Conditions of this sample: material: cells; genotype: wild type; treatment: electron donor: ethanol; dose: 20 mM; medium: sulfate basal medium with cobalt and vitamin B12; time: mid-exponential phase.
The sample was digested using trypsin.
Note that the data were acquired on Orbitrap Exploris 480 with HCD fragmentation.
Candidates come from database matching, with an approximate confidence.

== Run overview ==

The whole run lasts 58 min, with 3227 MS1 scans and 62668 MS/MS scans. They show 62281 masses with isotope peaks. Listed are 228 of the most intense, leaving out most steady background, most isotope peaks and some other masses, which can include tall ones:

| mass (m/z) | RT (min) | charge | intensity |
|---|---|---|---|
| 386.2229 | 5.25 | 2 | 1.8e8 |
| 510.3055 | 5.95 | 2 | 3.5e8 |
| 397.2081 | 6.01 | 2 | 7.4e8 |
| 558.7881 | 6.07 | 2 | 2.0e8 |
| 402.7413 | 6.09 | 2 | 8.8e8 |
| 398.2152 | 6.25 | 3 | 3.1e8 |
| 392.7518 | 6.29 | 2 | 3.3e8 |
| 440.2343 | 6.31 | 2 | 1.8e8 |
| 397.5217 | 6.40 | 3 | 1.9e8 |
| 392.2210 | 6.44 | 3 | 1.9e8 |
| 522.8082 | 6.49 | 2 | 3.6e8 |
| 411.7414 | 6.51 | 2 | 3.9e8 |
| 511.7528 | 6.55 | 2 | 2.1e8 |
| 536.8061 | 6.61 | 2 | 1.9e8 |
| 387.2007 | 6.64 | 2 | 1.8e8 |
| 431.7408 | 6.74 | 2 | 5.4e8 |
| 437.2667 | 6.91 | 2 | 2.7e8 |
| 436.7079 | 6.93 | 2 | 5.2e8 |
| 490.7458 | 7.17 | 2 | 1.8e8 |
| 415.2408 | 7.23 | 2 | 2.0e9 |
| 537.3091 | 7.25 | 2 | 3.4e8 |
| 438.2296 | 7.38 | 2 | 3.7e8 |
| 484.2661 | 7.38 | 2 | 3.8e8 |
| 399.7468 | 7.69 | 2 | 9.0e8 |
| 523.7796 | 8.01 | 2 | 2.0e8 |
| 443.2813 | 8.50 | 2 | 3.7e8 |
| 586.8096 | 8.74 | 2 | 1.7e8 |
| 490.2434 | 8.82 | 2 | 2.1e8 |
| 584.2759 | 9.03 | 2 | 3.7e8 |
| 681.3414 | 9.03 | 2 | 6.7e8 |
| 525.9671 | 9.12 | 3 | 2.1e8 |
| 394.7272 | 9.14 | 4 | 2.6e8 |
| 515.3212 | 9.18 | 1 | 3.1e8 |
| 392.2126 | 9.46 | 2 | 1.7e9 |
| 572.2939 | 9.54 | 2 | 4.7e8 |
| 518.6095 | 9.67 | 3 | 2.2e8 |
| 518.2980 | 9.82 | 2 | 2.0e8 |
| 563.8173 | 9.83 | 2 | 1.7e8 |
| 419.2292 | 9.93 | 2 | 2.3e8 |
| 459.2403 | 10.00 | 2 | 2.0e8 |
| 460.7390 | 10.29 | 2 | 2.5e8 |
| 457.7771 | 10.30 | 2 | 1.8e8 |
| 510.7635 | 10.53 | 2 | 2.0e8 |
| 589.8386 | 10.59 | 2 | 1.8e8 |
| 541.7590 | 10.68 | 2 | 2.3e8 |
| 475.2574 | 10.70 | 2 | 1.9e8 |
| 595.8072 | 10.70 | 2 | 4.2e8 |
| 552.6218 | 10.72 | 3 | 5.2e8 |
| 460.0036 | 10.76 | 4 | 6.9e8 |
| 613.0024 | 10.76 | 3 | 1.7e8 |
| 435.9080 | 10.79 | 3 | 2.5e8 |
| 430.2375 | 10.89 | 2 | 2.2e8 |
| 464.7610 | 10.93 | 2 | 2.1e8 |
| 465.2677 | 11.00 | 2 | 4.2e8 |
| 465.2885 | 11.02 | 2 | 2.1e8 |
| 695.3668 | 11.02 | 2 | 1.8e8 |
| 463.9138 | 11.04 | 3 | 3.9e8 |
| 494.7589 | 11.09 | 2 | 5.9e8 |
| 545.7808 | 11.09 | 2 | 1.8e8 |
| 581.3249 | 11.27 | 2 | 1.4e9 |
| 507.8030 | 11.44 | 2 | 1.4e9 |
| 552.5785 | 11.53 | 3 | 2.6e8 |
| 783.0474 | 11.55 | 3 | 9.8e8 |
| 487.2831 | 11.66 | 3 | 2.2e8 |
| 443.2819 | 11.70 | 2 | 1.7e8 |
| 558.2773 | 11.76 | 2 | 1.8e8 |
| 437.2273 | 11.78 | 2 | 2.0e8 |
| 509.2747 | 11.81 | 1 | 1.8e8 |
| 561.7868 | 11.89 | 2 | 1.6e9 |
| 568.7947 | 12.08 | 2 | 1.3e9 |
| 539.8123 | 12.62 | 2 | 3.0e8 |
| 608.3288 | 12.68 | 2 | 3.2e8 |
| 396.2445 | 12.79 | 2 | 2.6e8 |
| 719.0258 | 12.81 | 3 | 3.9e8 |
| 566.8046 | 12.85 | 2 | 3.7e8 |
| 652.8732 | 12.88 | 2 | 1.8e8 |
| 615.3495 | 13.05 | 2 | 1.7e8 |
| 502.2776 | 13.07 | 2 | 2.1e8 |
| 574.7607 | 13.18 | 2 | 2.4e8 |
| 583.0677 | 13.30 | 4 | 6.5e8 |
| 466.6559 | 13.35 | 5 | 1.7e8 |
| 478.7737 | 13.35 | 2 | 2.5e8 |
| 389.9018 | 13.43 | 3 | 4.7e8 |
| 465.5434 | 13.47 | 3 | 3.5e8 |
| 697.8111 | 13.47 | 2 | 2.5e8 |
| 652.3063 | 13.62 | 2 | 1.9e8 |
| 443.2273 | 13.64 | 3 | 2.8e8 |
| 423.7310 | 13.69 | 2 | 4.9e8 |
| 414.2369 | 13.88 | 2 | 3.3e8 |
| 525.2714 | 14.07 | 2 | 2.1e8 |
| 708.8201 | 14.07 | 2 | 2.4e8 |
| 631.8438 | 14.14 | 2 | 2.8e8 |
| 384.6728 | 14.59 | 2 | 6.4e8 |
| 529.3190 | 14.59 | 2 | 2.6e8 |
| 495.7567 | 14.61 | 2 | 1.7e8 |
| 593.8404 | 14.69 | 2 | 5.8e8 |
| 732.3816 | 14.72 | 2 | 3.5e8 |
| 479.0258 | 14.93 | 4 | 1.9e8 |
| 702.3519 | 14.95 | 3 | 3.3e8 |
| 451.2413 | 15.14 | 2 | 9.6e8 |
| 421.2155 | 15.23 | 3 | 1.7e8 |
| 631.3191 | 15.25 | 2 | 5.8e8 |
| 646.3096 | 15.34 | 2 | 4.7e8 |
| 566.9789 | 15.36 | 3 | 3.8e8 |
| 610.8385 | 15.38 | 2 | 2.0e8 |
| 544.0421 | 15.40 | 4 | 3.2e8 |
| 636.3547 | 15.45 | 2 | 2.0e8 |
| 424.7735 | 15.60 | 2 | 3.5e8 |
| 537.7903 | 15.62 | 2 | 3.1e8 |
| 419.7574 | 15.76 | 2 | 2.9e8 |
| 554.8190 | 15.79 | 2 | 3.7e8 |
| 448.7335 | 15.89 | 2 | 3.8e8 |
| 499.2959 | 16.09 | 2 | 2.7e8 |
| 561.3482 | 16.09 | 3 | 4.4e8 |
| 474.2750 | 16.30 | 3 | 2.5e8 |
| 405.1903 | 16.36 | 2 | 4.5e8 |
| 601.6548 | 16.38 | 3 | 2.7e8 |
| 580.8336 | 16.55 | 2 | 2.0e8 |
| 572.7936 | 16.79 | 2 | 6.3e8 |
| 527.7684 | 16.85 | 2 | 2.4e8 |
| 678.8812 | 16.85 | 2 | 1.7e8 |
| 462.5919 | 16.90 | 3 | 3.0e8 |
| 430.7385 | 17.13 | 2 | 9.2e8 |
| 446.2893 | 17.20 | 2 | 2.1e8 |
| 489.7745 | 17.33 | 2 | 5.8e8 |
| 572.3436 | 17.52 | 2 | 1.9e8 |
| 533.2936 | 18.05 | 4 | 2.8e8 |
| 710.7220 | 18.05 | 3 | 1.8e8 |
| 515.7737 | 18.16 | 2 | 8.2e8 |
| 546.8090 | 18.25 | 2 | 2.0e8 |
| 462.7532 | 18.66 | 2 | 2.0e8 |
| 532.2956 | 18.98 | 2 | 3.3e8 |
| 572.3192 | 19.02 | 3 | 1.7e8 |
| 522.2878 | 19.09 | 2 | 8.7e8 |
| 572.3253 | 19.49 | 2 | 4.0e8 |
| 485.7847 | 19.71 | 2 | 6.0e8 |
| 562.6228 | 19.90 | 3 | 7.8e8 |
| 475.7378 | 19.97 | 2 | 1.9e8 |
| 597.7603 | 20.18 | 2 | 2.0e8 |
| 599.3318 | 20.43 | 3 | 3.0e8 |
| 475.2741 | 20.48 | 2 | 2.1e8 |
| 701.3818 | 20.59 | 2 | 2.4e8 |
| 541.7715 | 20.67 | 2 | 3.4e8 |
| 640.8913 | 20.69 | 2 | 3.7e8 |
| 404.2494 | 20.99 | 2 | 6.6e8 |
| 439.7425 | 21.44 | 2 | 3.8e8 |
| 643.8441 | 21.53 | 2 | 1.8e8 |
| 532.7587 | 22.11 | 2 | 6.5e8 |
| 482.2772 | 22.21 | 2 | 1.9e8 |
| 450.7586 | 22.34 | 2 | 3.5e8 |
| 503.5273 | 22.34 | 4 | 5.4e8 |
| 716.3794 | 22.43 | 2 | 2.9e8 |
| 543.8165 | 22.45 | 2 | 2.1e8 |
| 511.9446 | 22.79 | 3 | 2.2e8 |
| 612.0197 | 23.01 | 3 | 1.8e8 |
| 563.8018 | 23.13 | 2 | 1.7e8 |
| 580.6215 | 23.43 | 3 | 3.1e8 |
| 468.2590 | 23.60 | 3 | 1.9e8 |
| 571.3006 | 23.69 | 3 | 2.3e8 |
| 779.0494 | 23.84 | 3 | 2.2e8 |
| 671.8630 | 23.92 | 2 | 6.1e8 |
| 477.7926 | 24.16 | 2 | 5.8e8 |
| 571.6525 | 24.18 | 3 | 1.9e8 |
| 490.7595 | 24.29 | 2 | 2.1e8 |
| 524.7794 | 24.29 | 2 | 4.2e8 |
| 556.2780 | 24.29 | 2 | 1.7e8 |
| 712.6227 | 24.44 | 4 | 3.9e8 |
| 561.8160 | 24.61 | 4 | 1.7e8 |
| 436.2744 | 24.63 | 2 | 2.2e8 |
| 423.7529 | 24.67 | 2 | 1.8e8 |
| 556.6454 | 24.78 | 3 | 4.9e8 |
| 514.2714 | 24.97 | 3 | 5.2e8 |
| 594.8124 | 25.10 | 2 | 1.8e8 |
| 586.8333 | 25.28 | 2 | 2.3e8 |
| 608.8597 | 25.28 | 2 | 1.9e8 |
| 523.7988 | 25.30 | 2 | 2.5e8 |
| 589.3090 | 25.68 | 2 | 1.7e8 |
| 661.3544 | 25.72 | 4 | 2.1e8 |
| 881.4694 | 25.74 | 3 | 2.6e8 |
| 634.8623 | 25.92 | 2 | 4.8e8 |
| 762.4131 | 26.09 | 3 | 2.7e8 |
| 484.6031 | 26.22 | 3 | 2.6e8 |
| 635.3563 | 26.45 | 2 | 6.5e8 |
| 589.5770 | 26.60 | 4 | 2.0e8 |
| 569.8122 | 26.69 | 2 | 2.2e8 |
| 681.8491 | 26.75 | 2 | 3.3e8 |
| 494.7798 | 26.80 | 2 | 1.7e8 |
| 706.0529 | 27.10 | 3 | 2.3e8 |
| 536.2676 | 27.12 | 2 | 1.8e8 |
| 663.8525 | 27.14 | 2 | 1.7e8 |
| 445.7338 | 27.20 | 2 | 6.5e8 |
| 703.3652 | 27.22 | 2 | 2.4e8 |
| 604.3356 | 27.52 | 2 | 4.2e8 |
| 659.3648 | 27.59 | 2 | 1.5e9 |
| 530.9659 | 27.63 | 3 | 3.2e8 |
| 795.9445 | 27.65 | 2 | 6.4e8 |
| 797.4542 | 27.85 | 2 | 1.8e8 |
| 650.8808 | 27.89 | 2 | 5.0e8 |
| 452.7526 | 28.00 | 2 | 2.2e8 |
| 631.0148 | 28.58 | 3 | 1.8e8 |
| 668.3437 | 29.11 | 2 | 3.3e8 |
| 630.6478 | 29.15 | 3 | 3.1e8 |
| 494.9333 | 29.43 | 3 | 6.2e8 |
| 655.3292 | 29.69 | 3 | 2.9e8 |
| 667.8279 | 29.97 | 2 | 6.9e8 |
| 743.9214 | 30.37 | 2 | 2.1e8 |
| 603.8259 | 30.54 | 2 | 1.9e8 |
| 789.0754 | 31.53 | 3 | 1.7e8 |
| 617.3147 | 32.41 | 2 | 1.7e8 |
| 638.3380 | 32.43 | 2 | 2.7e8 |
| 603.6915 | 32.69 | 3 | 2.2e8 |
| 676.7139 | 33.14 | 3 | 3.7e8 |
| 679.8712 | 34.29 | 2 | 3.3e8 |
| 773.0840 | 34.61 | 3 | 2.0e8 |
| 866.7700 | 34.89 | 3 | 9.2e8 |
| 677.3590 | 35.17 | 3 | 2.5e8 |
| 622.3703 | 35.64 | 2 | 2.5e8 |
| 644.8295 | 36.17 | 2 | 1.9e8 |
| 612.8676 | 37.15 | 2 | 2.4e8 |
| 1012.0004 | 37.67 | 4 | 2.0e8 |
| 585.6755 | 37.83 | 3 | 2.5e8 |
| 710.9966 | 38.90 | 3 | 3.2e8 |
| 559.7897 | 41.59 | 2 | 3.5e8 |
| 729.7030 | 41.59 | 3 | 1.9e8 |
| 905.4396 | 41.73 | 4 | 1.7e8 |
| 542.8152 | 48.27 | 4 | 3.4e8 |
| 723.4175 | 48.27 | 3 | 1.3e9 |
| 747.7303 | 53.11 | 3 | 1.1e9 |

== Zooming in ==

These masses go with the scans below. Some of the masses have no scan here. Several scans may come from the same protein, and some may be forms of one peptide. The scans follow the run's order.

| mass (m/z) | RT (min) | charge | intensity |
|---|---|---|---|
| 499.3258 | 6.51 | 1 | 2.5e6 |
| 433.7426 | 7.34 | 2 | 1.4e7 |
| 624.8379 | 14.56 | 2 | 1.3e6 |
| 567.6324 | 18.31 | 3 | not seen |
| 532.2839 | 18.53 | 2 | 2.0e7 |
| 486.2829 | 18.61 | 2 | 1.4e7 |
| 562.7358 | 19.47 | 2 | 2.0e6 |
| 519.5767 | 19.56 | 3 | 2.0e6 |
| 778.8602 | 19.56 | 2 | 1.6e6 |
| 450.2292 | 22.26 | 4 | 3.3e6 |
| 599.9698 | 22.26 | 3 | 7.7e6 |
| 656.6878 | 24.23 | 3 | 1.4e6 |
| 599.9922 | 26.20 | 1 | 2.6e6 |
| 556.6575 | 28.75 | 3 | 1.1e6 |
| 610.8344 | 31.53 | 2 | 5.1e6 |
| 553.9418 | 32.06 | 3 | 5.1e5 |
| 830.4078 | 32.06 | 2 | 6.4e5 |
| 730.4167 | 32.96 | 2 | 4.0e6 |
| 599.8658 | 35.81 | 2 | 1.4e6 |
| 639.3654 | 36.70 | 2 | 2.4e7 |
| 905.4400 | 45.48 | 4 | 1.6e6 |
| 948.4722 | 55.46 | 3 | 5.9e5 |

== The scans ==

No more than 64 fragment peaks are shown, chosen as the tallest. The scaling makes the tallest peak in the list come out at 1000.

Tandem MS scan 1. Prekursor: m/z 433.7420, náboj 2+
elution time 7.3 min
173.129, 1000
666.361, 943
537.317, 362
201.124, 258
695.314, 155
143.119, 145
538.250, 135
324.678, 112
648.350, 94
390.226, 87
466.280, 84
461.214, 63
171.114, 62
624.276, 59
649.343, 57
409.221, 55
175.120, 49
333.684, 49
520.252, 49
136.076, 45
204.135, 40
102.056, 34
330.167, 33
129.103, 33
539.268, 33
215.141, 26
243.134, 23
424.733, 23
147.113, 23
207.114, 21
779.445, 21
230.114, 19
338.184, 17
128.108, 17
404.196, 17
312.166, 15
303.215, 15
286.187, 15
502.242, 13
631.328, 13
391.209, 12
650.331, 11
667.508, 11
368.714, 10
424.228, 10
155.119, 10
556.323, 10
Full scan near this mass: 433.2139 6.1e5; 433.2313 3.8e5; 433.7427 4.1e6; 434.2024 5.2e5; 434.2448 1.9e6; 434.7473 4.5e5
Marked peaks: {"y1 +K": 147.113, "y2 +R": 303.215, "y3 +Y": 466.280, "y4 +A": 537.317, "y5 +E": 666.361, "y5^2": 333.684, "y6 +L": 779.445, "y6^2": 390.226, "b2 +SL": 201.124, "b3 +E": 330.167, "y1-18": 129.103, "y2-17": 286.187, "y5-18": 648.350, "y5-18^2": 324.678, "a2": 173.129, "precursor-18^2": 424.733, "internal LE-28": 215.141, "internal LE": 243.134, "internal AYR": 391.209, "internal EAYR": 520.252, "Imm-E": 102.056, "Imm-Y": 136.076}
Shortlist:
  SLEAYRK | 0.99

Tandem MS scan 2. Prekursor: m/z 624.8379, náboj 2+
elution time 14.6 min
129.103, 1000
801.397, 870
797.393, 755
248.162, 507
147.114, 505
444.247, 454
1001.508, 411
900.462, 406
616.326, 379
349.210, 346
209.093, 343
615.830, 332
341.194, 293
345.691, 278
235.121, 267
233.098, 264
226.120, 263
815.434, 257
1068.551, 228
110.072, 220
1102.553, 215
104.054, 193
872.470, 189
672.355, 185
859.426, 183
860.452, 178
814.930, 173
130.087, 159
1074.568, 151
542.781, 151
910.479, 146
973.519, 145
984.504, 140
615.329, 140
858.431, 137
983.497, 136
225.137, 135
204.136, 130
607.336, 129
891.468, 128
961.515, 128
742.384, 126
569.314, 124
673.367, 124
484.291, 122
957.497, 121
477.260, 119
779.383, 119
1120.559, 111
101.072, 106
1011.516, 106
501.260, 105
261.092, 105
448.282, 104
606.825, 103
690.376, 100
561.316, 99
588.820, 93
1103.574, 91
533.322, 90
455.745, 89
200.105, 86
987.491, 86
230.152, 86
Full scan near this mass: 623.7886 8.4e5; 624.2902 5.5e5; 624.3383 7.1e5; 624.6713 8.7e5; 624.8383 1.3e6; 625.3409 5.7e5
Marked peaks: {"y1 +K": 147.114, "y2 +T": 248.162, "y3 +T": 349.210, "y4 +V": 448.282, "b4": 484.291, "b5 +M": 615.329, "b6 +G": 672.355, "b7 +E": 801.397, "b8 +V": 900.462, "b9 +T": 1001.508, "b9^2": 501.260, "b10 +T": 1102.553, "y1-18": 129.103, "y1-17": 130.087, "y2-18": 230.152, "y8-18": 860.452, "y10-18": 1074.568, "b9-18": 983.497, "b10-18^2": 542.781, "a8": 872.470, "a9": 973.519, "precursor-18^2": 615.830, "precursor-17^2": 616.326, "Imm-M": 104.054, "b9-18 M+1": 984.504}
Shortlist:
  RDVIMGEVTTK | 0.99

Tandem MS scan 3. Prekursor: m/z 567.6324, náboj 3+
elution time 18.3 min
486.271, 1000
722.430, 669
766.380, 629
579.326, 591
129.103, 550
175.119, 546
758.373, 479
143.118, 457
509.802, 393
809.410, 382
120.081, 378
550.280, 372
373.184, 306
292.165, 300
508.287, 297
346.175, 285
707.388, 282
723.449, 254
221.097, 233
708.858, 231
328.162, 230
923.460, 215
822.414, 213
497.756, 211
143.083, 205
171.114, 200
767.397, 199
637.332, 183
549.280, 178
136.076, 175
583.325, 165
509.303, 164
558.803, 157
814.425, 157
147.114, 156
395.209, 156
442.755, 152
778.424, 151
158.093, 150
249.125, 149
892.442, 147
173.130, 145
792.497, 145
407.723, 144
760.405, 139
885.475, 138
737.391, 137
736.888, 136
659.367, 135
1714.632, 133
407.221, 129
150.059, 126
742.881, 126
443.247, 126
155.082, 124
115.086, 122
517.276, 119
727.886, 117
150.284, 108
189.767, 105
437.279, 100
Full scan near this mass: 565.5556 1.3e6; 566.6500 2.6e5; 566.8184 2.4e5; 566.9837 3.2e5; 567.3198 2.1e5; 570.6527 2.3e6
Marked peaks: {"y1 +R": 175.119, "y3 +YG": 395.209, "y4 +I": 508.287, "y5 +A": 579.326, "y6 +Q": 707.388, "y7 +A": 778.424, "b3 +RTD": 373.184, "b4 +L": 486.271, "b5 +P": 583.325, "b5^2": 292.165, "b7 +PE": 809.410, "b8 +N": 923.460, "b9^2 +A": 497.756, "y1-17": 158.093, "Imm-Y": 136.076}
Shortlist:
  RTDLPPENAQAIYGR | 0.99

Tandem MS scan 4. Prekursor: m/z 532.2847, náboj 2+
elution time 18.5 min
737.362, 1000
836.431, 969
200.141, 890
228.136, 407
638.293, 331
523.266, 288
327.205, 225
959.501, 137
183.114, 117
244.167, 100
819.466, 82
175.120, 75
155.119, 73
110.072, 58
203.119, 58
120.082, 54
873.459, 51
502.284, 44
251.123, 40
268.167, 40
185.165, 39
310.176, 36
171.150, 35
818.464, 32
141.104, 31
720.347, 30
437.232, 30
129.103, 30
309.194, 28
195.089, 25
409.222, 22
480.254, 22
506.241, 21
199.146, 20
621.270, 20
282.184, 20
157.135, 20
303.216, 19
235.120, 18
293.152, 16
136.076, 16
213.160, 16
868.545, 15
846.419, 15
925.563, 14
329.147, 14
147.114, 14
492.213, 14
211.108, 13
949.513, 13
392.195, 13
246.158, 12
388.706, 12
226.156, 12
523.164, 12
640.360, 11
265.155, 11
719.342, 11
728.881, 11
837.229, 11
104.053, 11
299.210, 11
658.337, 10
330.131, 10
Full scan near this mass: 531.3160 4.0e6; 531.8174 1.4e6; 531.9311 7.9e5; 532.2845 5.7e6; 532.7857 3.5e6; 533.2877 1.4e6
Marked peaks: {"y1 +R": 175.120, "y2 +A": 246.158, "y3 +Y": 409.222, "y4 +N": 523.266, "y5 +D": 638.293, "y6 +V": 737.362, "y7 +V": 836.431, "y8 +L": 949.513, "b2 +NL": 228.136, "b3 +V": 327.205, "y3-17": 392.195, "y4-17": 506.241, "y5-17": 621.270, "b2-17": 211.108, "b3-18": 309.194, "b3-17": 310.176, "a2": 200.141, "a3": 299.210, "internal VV-28": 171.150, "internal LV-28": 185.165, "internal VV": 199.146, "internal LV": 213.160, "internal VDN": 329.147, "internal VDNY": 492.213, "Imm-Y": 136.076}
Shortlist:
  NLVVDNYAR | 0.99

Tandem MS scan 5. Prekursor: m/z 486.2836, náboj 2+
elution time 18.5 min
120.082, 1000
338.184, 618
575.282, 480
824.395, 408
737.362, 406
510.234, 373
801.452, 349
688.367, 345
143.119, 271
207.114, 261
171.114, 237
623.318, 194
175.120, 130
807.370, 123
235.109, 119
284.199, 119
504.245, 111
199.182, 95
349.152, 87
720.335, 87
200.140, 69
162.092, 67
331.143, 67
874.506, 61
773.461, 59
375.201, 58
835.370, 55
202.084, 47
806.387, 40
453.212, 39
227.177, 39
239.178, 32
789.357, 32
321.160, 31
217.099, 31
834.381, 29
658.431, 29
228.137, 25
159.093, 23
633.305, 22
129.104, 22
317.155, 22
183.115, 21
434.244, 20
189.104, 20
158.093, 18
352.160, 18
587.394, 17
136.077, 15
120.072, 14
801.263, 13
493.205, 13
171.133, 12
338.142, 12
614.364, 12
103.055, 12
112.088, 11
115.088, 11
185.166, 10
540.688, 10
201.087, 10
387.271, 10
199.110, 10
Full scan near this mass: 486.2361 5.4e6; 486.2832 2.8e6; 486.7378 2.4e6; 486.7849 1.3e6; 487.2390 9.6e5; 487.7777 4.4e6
Marked peaks: {"y1 +R": 175.120, "y3 +AE": 375.201, "y4 +E": 504.245, "y5 +A": 575.282, "y6 +L": 688.367, "y7 +L": 801.452, "b2 +AV": 171.114, "b3 +L": 284.199, "y1-17": 158.093, "a2": 143.119, "Imm-R-17": 112.088}
Shortlist:
  AVLLAEAER | 0.99
Probable second peptide in the scan: FSNLGDYR, charge 2, m/z 486.24; its peaks: b2 235.109, y2 338.184, b3 349.152, y3 453.212, y4 510.234, y5 623.318, y6 737.362, y7 824.395

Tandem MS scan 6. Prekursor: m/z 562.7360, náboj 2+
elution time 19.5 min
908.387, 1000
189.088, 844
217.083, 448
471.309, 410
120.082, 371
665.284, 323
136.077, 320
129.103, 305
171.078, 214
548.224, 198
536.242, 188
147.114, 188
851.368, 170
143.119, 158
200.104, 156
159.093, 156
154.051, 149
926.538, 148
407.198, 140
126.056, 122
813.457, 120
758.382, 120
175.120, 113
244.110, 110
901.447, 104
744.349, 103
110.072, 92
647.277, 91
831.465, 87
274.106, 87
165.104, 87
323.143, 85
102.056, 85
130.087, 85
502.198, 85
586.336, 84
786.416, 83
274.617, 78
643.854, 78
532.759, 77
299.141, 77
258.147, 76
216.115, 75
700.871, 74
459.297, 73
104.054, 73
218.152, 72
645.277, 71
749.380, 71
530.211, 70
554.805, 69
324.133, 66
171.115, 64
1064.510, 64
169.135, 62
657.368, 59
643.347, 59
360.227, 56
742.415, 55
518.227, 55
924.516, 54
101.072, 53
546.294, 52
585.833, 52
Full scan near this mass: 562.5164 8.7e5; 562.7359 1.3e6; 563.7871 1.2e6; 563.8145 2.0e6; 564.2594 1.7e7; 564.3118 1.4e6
Marked peaks: {"y1 +K": 147.114, "y3 +ME": 407.198, "y4 +E": 536.242, "y5 +E": 665.284, "y6 +W": 851.368, "y7 +G": 908.387, "b2 +SE": 217.083, "b3 +G": 274.106, "y1-18": 129.103, "y1-17": 130.087, "y2-18": 258.147, "y4-18": 518.227, "y5-18": 647.277, "a2": 189.088, "internal GW-28": 216.115, "internal GW": 244.110, "internal EGWE": 502.198, "Imm-E": 102.056, "Imm-M": 104.054, "Imm-W": 159.093}
Shortlist:
  SEGWEEMEK | 0.99

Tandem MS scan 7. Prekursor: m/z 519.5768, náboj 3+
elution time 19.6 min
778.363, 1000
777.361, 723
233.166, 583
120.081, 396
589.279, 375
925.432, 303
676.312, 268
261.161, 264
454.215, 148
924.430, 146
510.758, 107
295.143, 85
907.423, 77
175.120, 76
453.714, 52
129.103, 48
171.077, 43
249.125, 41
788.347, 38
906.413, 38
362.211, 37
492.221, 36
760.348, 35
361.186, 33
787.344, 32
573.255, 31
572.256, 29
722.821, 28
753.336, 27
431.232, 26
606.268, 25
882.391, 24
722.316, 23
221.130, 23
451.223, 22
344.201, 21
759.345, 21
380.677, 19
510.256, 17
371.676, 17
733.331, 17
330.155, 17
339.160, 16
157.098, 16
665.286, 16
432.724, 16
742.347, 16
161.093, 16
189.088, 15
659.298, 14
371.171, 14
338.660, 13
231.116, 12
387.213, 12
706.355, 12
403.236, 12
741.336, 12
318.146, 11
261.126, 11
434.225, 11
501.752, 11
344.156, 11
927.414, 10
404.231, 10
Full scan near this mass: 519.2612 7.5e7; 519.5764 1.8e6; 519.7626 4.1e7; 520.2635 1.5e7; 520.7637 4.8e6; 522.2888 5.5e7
Marked peaks: {"y5": 665.286, "y11^2": 722.316, "b6": 706.355, "y1-18": 129.103, "y11^2 M+1": 722.821}
Shortlist:
  LYRSEGWEEMEK | 0.90
Probable second peptide in the scan: IFTSPMGER, charge 2, m/z 519.26; its peaks: y1 175.120, b2 261.161, y3 361.186, y4 492.221, y5 589.279, y6 676.312, y7 777.361, y8 924.430

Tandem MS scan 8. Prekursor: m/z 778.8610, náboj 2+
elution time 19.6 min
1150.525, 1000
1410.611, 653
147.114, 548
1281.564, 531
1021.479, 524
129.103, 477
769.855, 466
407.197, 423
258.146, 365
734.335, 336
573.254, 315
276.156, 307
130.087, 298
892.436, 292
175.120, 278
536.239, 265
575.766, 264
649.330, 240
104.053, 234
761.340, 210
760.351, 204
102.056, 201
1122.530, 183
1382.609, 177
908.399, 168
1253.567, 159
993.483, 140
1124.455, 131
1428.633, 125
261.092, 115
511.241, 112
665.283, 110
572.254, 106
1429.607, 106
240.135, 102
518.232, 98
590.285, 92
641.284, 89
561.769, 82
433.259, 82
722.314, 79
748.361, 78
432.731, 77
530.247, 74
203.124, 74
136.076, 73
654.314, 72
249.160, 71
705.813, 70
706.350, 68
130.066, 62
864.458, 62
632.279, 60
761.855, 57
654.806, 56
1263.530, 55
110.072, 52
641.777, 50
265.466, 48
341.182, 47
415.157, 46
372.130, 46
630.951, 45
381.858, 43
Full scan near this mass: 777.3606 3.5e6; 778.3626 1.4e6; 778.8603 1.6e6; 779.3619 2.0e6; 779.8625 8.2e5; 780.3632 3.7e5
The same neutral mass as scan 7, at another charge and at about the same time. The peaks in common include scan 7's b6, y5 and y11^2.
Marked peaks: {"y1 +K": 147.114, "y2 +E": 276.156, "y3 +M": 407.197, "y4 +E": 536.239, "y5 +E": 665.283, "y7 +GW": 908.399, "y9 +SE": 1124.455, "y11^2 +YR": 722.314, "b3 +LYR": 433.259, "b5 +SE": 649.330, "b6 +G": 706.350, "b7 +W": 892.436, "b8 +E": 1021.479, "b8^2": 511.241, "b9 +E": 1150.525, "b9^2": 575.766, "b10 +M": 1281.564, "b10^2": 641.284, "b11 +E": 1410.611, "b11^2": 705.813, "y1-18": 129.103, "y1-17": 130.087, "y2-18": 258.146, "y4-18": 518.232, "b10-18": 1263.530, "b10-18^2": 632.279, "a2": 249.160, "a8": 993.483, "a9": 1122.530, "a10": 1253.567, "a11": 1382.609, "precursor-18^2": 769.855, "internal EM": 261.092, "Imm-E": 102.056, "Imm-M": 104.053, "Imm-Y": 136.076}
Shortlist:
  LYRSEGWEEMEK | 0.99

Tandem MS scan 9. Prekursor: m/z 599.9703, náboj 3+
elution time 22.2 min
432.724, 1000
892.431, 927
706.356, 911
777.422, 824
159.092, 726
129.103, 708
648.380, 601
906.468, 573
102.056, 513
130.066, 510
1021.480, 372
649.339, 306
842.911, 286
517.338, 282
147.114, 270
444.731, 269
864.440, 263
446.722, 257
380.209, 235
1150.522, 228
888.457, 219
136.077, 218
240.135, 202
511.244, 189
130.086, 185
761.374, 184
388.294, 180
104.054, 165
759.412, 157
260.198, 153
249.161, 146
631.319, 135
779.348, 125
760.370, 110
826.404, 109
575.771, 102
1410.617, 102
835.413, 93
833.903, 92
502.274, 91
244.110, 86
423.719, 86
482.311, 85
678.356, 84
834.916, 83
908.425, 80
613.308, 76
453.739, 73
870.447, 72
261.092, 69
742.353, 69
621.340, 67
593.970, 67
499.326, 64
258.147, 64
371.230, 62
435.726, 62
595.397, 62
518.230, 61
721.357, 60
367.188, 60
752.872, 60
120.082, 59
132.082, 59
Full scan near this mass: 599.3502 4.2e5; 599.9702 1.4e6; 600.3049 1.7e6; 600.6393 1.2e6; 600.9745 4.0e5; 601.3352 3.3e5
Relative to scan 7, this peptide measures about 241.18 Da heavier. The peaks in common include scan 7's b6. Moved by the same mass, divided by the ion's charge: scan 7's y5 to 906.468 (y7 here), y11^2 to 842.911 (y13^2 here).
Marked peaks: {"y1 +K": 147.114, "y2 +I": 260.198, "y3 +K": 388.294, "y4 +E": 517.338, "y5 +M": 648.380, "y6 +E": 777.422, "y7 +E": 906.468, "y7^2": 453.739, "y12^2": 761.374, "y13^2 +Y": 842.911, "b5": 649.339, "b6 +G": 706.356, "b7 +W": 892.431, "b7^2": 446.722, "b8 +E": 1021.480, "b8^2": 511.244, "b9 +E": 1150.522, "b9^2": 575.771, "b11 +ME": 1410.617, "b13^2 +KI": 826.404, "y1-18": 129.103, "y1-17": 130.086, "y4-18": 499.326, "y6-18": 759.412, "y6-18^2": 380.209, "y7-18": 888.457, "y7-18^2": 444.731, "y12-17^2": 752.872, "y13-18^2": 833.903, "b4-18": 502.274, "b5-18": 631.319, "a2": 249.161, "a5": 621.340, "a6": 678.356, "a7": 864.440, "precursor-18^3": 593.970, "internal EK-18": 240.135, "internal GW": 244.110, "internal EK": 258.147, "internal EM": 261.092, "internal EKI": 371.230, "internal EMEK": 518.230, "Imm-E": 102.056, "Imm-M": 104.054, "Imm-Y": 136.077, "Imm-W": 159.092}
Shortlist:
  LYRSEGWEEMEKIK | 0.99

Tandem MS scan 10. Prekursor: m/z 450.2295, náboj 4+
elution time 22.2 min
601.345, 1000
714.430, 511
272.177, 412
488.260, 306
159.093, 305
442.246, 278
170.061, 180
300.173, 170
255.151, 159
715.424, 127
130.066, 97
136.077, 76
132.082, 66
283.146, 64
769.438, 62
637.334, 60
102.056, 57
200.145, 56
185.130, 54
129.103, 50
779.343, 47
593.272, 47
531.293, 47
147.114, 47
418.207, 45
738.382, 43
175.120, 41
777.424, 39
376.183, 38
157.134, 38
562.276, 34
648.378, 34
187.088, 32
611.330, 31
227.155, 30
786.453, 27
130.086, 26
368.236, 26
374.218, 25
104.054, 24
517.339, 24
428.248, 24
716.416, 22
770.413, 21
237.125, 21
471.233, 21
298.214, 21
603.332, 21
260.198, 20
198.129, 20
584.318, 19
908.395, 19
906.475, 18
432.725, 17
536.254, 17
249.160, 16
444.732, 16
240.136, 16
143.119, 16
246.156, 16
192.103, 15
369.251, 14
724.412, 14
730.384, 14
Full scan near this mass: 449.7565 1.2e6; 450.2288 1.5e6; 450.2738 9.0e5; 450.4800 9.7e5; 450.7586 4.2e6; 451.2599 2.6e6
The same neutral mass as scan 9, at another charge and at about the same time. Shared peaks include scan 9's y1, y2, y4, y5, y6 and y7.
Marked peaks: {"y1 +K": 147.114, "y2 +I": 260.198, "y4 +EK": 517.339, "y5 +M": 648.378, "y6 +E": 777.424, "y7 +E": 906.475, "y13^3": 562.276, "y1-18": 129.103, "y1-17": 130.086, "y7-18^2": 444.732, "a2": 249.160, "Imm-E": 102.056, "Imm-M": 104.054, "Imm-Y": 136.077, "Imm-W": 159.093}
Shortlist:
  LYRSEGWEEMEKIK | 0.90
Probable second peptide in the scan: WLINQAR, charge 2, m/z 450.76; its peaks: y1 175.120, y2 246.156, b2 300.173, y3 374.218, y4 488.260, y5 601.345, y6 714.430

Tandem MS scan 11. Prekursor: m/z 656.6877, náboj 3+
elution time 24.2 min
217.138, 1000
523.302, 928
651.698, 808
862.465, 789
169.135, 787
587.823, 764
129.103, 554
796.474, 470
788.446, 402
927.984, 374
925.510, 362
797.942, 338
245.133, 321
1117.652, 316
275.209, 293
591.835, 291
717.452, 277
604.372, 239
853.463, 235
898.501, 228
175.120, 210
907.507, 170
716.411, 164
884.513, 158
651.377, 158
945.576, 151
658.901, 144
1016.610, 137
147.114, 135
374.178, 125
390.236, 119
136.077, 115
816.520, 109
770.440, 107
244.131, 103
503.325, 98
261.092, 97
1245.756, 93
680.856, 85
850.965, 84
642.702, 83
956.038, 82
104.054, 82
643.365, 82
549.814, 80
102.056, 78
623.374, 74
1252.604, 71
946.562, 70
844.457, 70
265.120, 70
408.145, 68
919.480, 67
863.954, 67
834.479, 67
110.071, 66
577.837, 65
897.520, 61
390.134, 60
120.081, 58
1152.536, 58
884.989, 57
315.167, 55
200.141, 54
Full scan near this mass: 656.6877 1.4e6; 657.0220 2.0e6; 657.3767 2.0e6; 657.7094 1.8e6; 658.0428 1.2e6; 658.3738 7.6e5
Marked peaks: {"y1 +K": 147.114, "y2 +K": 275.209, "y3 +D": 390.236, "y4 +L": 503.325, "y5 +T": 604.372, "y6 +L": 717.452, "y7 +V": 816.520, "y8 +E": 945.576, "y9 +A": 1016.610, "y10 +T": 1117.652, "y11 +K": 1245.756, "y11^2": 623.374, "y12^2 +A": 658.901, "y13^2 +D": 716.411, "y14^2 +Y": 797.942, "y15^2 +E": 862.465, "y16^2 +M": 927.984, "b2 +LM": 245.133, "b3 +E": 374.178, "b10": 1152.536, "y1-18": 129.103, "y15-18^2": 853.463, "y16-17^2": 919.480, "a2": 217.138, "internal AK": 200.141, "internal DK": 244.131, "internal ME": 261.092, "internal DAK": 315.167, "internal EYD-18": 390.134, "internal EYD": 408.145, "Imm-E": 102.056, "Imm-M": 104.054, "Imm-Y": 136.077}
Shortlist:
  LMEYDAKTAEVLTLDKK | 0.99

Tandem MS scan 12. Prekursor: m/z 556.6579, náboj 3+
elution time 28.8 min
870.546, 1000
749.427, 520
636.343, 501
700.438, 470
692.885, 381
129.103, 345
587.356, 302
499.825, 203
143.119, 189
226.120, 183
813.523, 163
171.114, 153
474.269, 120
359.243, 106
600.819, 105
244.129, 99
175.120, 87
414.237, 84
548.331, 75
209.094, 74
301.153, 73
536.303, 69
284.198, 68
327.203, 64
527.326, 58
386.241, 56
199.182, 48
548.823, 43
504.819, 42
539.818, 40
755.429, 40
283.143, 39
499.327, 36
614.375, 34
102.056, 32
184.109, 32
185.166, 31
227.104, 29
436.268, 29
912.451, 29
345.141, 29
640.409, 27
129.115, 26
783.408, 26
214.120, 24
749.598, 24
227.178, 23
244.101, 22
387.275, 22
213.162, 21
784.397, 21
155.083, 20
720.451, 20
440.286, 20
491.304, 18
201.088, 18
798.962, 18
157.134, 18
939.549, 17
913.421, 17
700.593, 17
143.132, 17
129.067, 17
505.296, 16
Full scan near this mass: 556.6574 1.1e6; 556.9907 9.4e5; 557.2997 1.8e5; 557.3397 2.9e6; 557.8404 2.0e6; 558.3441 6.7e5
Compared with scan 5, the neutral mass is about 696.40 Da heavier. Shared peaks include that scan's b2, b3 and y1.
Marked peaks: {"y1 +R": 175.120, "y3 +VL": 387.275, "y5 +AE": 587.356, "y9^2": 536.303, "y10^2 +E": 600.819, "y11^2 +A": 636.343, "y12^2 +L": 692.885, "y13^2 +L": 749.427, "y14^2 +V": 798.962, "b2 +AV": 171.114, "b3 +L": 284.198, "a2": 143.119, "Imm-E": 102.056, "Imm-R": 129.115}
Shortlist:
  AVLLAEAERQAEVLR | 0.99

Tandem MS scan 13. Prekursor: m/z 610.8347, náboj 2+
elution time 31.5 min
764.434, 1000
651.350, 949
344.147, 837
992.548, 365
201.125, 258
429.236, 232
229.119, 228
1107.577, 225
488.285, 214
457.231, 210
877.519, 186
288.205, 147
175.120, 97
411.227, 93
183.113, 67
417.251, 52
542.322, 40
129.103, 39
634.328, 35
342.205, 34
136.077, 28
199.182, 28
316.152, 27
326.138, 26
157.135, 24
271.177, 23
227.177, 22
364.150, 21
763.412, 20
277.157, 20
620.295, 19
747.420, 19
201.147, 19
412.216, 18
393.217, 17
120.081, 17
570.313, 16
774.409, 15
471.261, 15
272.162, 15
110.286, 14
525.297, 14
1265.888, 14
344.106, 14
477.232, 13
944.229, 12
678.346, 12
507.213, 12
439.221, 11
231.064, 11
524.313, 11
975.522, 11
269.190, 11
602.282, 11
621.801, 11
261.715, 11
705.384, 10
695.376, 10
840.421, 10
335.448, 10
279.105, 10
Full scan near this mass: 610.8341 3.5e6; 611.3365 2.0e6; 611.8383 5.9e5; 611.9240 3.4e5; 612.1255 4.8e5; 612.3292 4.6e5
Marked peaks: {"y1 +R": 175.120, "y2 +L": 288.205, "y3 +E": 417.251, "y4 +A": 488.285, "y5 +Y": 651.350, "y6 +I": 764.434, "y7 +I": 877.519, "y8 +D": 992.548, "y9 +D": 1107.577, "b2 +LD": 229.119, "b3 +D": 344.147, "b4 +I": 457.231, "b5 +I": 570.313, "y2-17": 271.177, "y4-17": 471.261, "y5-17": 634.328, "y8-17": 975.522, "b3-18": 326.138, "b4-18": 439.221, "a2": 201.125, "a3": 316.152, "a4": 429.236, "a5": 542.322, "internal II-28": 199.182, "internal II": 227.177, "internal DD": 231.064, "internal IY": 277.157, "internal DII": 342.205, "internal YAE": 364.150, "Imm-Y": 136.077}
Shortlist:
  LDDIIYAELR | 0.99

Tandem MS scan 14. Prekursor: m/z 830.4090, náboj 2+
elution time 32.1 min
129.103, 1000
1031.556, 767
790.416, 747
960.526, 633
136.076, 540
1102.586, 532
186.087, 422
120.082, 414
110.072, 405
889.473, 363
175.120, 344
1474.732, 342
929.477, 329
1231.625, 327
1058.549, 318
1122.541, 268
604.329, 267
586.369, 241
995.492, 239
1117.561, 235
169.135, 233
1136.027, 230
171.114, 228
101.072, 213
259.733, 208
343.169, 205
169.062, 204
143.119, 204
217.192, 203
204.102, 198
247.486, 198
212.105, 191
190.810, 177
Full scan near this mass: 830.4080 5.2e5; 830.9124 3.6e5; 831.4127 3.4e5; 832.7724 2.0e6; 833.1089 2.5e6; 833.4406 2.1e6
Marked peaks: {"y6": 604.329, "y7 +W": 790.416, "y8 +V": 889.473, "y9 +A": 960.526, "y10 +A": 1031.556, "y11 +A": 1102.586, "y12 +E": 1231.625, "y15 +GDA": 1474.732, "b2 +GQ": 186.087, "y1-18": 129.103, "b2-17": 169.062, "internal AV-28": 143.119, "internal AV": 171.114, "Imm-Q": 101.072}
Shortlist:
  GQGDAEAAAVWAEAVSK | 0.99

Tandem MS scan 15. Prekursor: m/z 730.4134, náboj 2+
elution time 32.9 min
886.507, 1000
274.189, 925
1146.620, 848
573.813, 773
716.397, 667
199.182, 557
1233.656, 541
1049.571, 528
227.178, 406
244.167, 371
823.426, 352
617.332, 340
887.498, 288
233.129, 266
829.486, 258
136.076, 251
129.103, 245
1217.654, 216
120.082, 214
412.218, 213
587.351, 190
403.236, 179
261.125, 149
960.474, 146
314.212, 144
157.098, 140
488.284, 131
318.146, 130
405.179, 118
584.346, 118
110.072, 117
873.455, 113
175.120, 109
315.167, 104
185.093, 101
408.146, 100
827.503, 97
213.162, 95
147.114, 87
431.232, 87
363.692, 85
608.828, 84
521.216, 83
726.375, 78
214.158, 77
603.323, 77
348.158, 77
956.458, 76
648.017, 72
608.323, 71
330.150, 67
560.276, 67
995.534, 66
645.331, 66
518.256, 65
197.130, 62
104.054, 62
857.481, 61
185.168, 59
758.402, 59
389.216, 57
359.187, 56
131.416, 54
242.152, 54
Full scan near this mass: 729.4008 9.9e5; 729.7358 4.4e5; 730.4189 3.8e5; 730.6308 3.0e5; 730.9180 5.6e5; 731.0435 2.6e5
Marked peaks: {"y1 +R": 175.120, "y2 +V": 274.189, "y3 +D": 389.216, "y4 +V": 488.284, "y5 +V": 587.351, "y6 +E": 716.397, "y7 +I": 829.486, "y8 +G": 886.507, "y9 +Y": 1049.571, "y10 +P": 1146.620, "y10^2": 573.813, "y11 +S": 1233.656, "y11^2": 617.332, "b2 +LL": 227.178, "b3 +S": 314.212, "y11-18^2": 608.323, "a2": 199.182, "internal SP-28": 157.098, "internal SP": 185.093, "internal PY-28": 233.129, "internal PY": 261.125, "internal PYG": 318.146, "internal SPY": 348.158, "internal SPYG": 405.179, "internal PYGI": 431.232, "internal PYGIE": 560.276, "Imm-Y": 136.076, "y11-18^2 M+1": 608.828}
Shortlist:
  LLSPYGIEVVDVR | 0.99

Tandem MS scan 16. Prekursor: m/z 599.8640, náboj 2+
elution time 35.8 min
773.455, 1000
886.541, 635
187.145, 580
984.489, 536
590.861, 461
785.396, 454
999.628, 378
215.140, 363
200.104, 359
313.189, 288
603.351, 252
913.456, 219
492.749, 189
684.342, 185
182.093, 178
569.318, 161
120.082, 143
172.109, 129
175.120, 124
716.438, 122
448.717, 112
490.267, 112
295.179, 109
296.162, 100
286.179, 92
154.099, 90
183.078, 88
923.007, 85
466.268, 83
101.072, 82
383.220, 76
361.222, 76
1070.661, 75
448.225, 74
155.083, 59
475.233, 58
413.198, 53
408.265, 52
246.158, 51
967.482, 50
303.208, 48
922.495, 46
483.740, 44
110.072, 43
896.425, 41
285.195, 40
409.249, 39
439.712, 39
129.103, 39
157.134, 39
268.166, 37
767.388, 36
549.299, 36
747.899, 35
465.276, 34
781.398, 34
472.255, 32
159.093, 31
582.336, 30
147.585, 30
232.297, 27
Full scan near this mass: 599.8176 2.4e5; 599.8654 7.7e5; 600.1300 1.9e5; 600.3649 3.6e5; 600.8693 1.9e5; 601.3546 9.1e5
Marked peaks: {"y1 +R": 175.120, "y3 +SV": 361.222, "y4 +E": 490.267, "y5 +I": 603.351, "y6 +L": 716.438, "y7 +G": 773.455, "y8 +L": 886.541, "y9 +I": 999.628, "y10 +A": 1070.661, "b2 +QA": 200.104, "b3 +I": 313.189, "y4-18": 472.255, "b2-18": 182.093, "b2-17": 183.078, "b3-18": 295.179, "b3-17": 296.162, "b4-18": 408.265, "b4-17": 409.249, "b5-17": 466.268, "a1": 101.072, "a2": 172.109, "a3": 285.195, "precursor-18^2": 590.861}
Shortlist:
  QAILGLIESVR | 0.99

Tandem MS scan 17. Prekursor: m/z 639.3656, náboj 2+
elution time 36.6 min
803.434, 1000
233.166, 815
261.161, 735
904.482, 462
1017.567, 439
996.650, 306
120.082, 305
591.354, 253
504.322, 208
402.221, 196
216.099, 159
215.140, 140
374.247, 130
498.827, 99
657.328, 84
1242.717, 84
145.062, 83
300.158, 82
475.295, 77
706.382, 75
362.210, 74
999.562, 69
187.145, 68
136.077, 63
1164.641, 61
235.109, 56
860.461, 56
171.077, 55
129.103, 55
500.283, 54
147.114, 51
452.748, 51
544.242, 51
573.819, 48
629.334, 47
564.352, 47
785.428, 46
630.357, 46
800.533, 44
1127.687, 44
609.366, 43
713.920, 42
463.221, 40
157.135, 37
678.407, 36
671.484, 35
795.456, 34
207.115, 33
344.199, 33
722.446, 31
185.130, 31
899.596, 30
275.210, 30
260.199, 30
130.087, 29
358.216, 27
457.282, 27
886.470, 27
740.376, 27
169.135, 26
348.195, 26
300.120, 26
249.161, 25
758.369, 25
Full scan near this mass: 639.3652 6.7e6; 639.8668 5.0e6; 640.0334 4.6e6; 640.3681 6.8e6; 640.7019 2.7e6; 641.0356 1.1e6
Marked peaks: {"y1 +K": 147.114, "y2 +L": 260.199, "y4 +PF": 504.322, "y5 +S": 591.354, "y6 +D": 706.382, "y7 +P": 803.434, "y7^2": 402.221, "y8 +T": 904.482, "y8^2": 452.748, "y9 +L": 1017.567, "y10 +F": 1164.641, "b2 +LF": 261.161, "b3 +L": 374.247, "b4 +T": 475.295, "y1-18": 129.103, "y1-17": 130.087, "y7-18": 785.428, "y8-18": 886.470, "y9-18": 999.562, "y9-18^2": 500.283, "y10-18^2": 573.819, "b4-18": 457.282, "a2": 233.166, "precursor-18^2": 630.357, "internal LT-28": 187.145, "internal LT": 215.140, "internal PDS": 300.120, "internal FLT-18": 344.199, "internal PFL": 358.216, "internal FLT": 362.210, "internal PDSPF": 544.242, "internal PDSPFL": 657.328, "Imm-F": 120.082}
Shortlist:
  LFLTPDSPFLK | 0.99
Probable second peptide in the scan: SGALYALDMPVEGLIIKK, charge 3, m/z 640.04; its peaks: b2 145.062, b3 216.099, y2 275.210, y6 671.484, y7 800.533, y8 899.596, y9 996.650, y10 1127.687, y11 1242.717

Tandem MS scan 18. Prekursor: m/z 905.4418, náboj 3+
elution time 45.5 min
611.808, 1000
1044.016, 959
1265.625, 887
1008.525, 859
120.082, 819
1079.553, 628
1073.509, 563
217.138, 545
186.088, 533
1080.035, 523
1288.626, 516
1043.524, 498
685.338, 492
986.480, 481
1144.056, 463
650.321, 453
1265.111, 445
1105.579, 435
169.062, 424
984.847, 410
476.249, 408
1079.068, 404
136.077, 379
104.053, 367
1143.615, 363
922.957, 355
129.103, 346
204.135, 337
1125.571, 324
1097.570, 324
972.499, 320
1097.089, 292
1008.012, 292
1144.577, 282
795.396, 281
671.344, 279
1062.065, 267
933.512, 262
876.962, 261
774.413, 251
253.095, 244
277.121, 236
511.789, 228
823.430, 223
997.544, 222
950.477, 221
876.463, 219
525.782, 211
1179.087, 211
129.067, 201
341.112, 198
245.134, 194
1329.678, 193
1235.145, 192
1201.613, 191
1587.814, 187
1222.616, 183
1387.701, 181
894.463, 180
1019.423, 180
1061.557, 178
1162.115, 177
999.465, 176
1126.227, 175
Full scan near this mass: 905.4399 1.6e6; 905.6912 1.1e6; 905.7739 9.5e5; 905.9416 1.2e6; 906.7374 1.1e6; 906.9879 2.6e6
Marked peaks: {"y8": 986.480, "y9 +S": 1073.509, "y10 +K": 1201.613, "y11 +S": 1288.626, "y12 +V": 1387.701, "y16^2": 922.957, "y17^2 +V": 972.499, "y18^2 +A": 1008.012, "y19^2 +A": 1043.524, "y22^2 +AEA": 1179.087, "y24^2 +GD": 1265.111, "b2 +GQ": 186.088, "b2-17": 169.062, "b4-17": 341.112, "Imm-F": 120.082}
Shortlist:
  GQGDAEAAAVWAEAVSKSPDFFGFTR | 0.90

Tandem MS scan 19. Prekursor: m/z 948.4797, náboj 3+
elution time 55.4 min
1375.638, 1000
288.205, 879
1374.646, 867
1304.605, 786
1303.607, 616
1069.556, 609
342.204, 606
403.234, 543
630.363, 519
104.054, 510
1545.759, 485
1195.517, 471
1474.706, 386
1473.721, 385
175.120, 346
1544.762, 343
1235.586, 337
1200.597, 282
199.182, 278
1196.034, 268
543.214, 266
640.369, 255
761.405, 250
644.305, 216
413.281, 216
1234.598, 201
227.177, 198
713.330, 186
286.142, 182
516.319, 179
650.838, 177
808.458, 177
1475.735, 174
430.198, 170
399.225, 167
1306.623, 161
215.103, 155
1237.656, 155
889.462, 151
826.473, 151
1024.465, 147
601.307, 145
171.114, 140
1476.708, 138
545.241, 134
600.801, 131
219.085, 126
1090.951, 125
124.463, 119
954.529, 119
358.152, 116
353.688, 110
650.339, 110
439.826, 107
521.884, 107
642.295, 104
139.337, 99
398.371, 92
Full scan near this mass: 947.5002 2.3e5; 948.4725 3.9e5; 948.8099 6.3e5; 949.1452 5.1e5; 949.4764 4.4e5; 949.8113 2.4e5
Marked peaks: none
Shortlist: no reliable match

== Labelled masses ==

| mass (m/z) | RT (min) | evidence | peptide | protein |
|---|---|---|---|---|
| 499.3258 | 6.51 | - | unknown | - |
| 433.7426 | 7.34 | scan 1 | SLEAYRK | hflC |
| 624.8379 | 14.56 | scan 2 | RDVIMGEVTTK | hflC |
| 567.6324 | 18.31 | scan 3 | RTDLPPENAQAIYGR | hflC |
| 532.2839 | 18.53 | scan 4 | NLVVDNYAR | hflC |
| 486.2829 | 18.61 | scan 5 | AVLLAEAER | hflC |
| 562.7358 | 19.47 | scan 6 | SEGWEEMEK | hflC |
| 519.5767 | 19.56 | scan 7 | LYRSEGWEEMEK | hflC |
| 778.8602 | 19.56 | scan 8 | LYRSEGWEEMEK | hflC |
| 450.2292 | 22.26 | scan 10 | LYRSEGWEEMEKIK | hflC |
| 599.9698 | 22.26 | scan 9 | LYRSEGWEEMEKIK | hflC |
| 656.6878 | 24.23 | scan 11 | LMEYDAKTAEVLTLDKK | hflC |
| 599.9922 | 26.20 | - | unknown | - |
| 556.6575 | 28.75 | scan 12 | AVLLAEAERQAEVLR | hflC |
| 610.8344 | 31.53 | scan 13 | LDDIIYAELR | hflC |
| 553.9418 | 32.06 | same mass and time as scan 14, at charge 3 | GQGDAEAAAVWAEAVSK | hflC |
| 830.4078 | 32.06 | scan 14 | GQGDAEAAAVWAEAVSK | hflC |
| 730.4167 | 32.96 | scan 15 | LLSPYGIEVVDVR | hflC |
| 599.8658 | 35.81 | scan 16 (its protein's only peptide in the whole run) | QAILGLIESVR | Nitroreductase (A0A4P6HNE1) (rests on one peptide) |
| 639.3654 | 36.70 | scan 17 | LFLTPDSPFLK | hflC |
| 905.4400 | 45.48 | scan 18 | GQGDAEAAAVWAEAVSKSPDFFGFTR | hflC |
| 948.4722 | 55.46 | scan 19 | unknown | - |

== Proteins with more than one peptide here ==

- Scans 1, 2, 3, 4, 5, 6, 7, 8, 9, 10, 11, 12, 13, 14, 15, 17 and 18: 15 peptides of Protein HflC (hflC, A0A4P6I2F2, Solidesulfovibrio carbinolicus). These scans cover residues 66-91, 114-123, 139-149, 153-165, 168-182, 193-206, 214-261 and 269-279 of its 282 residues.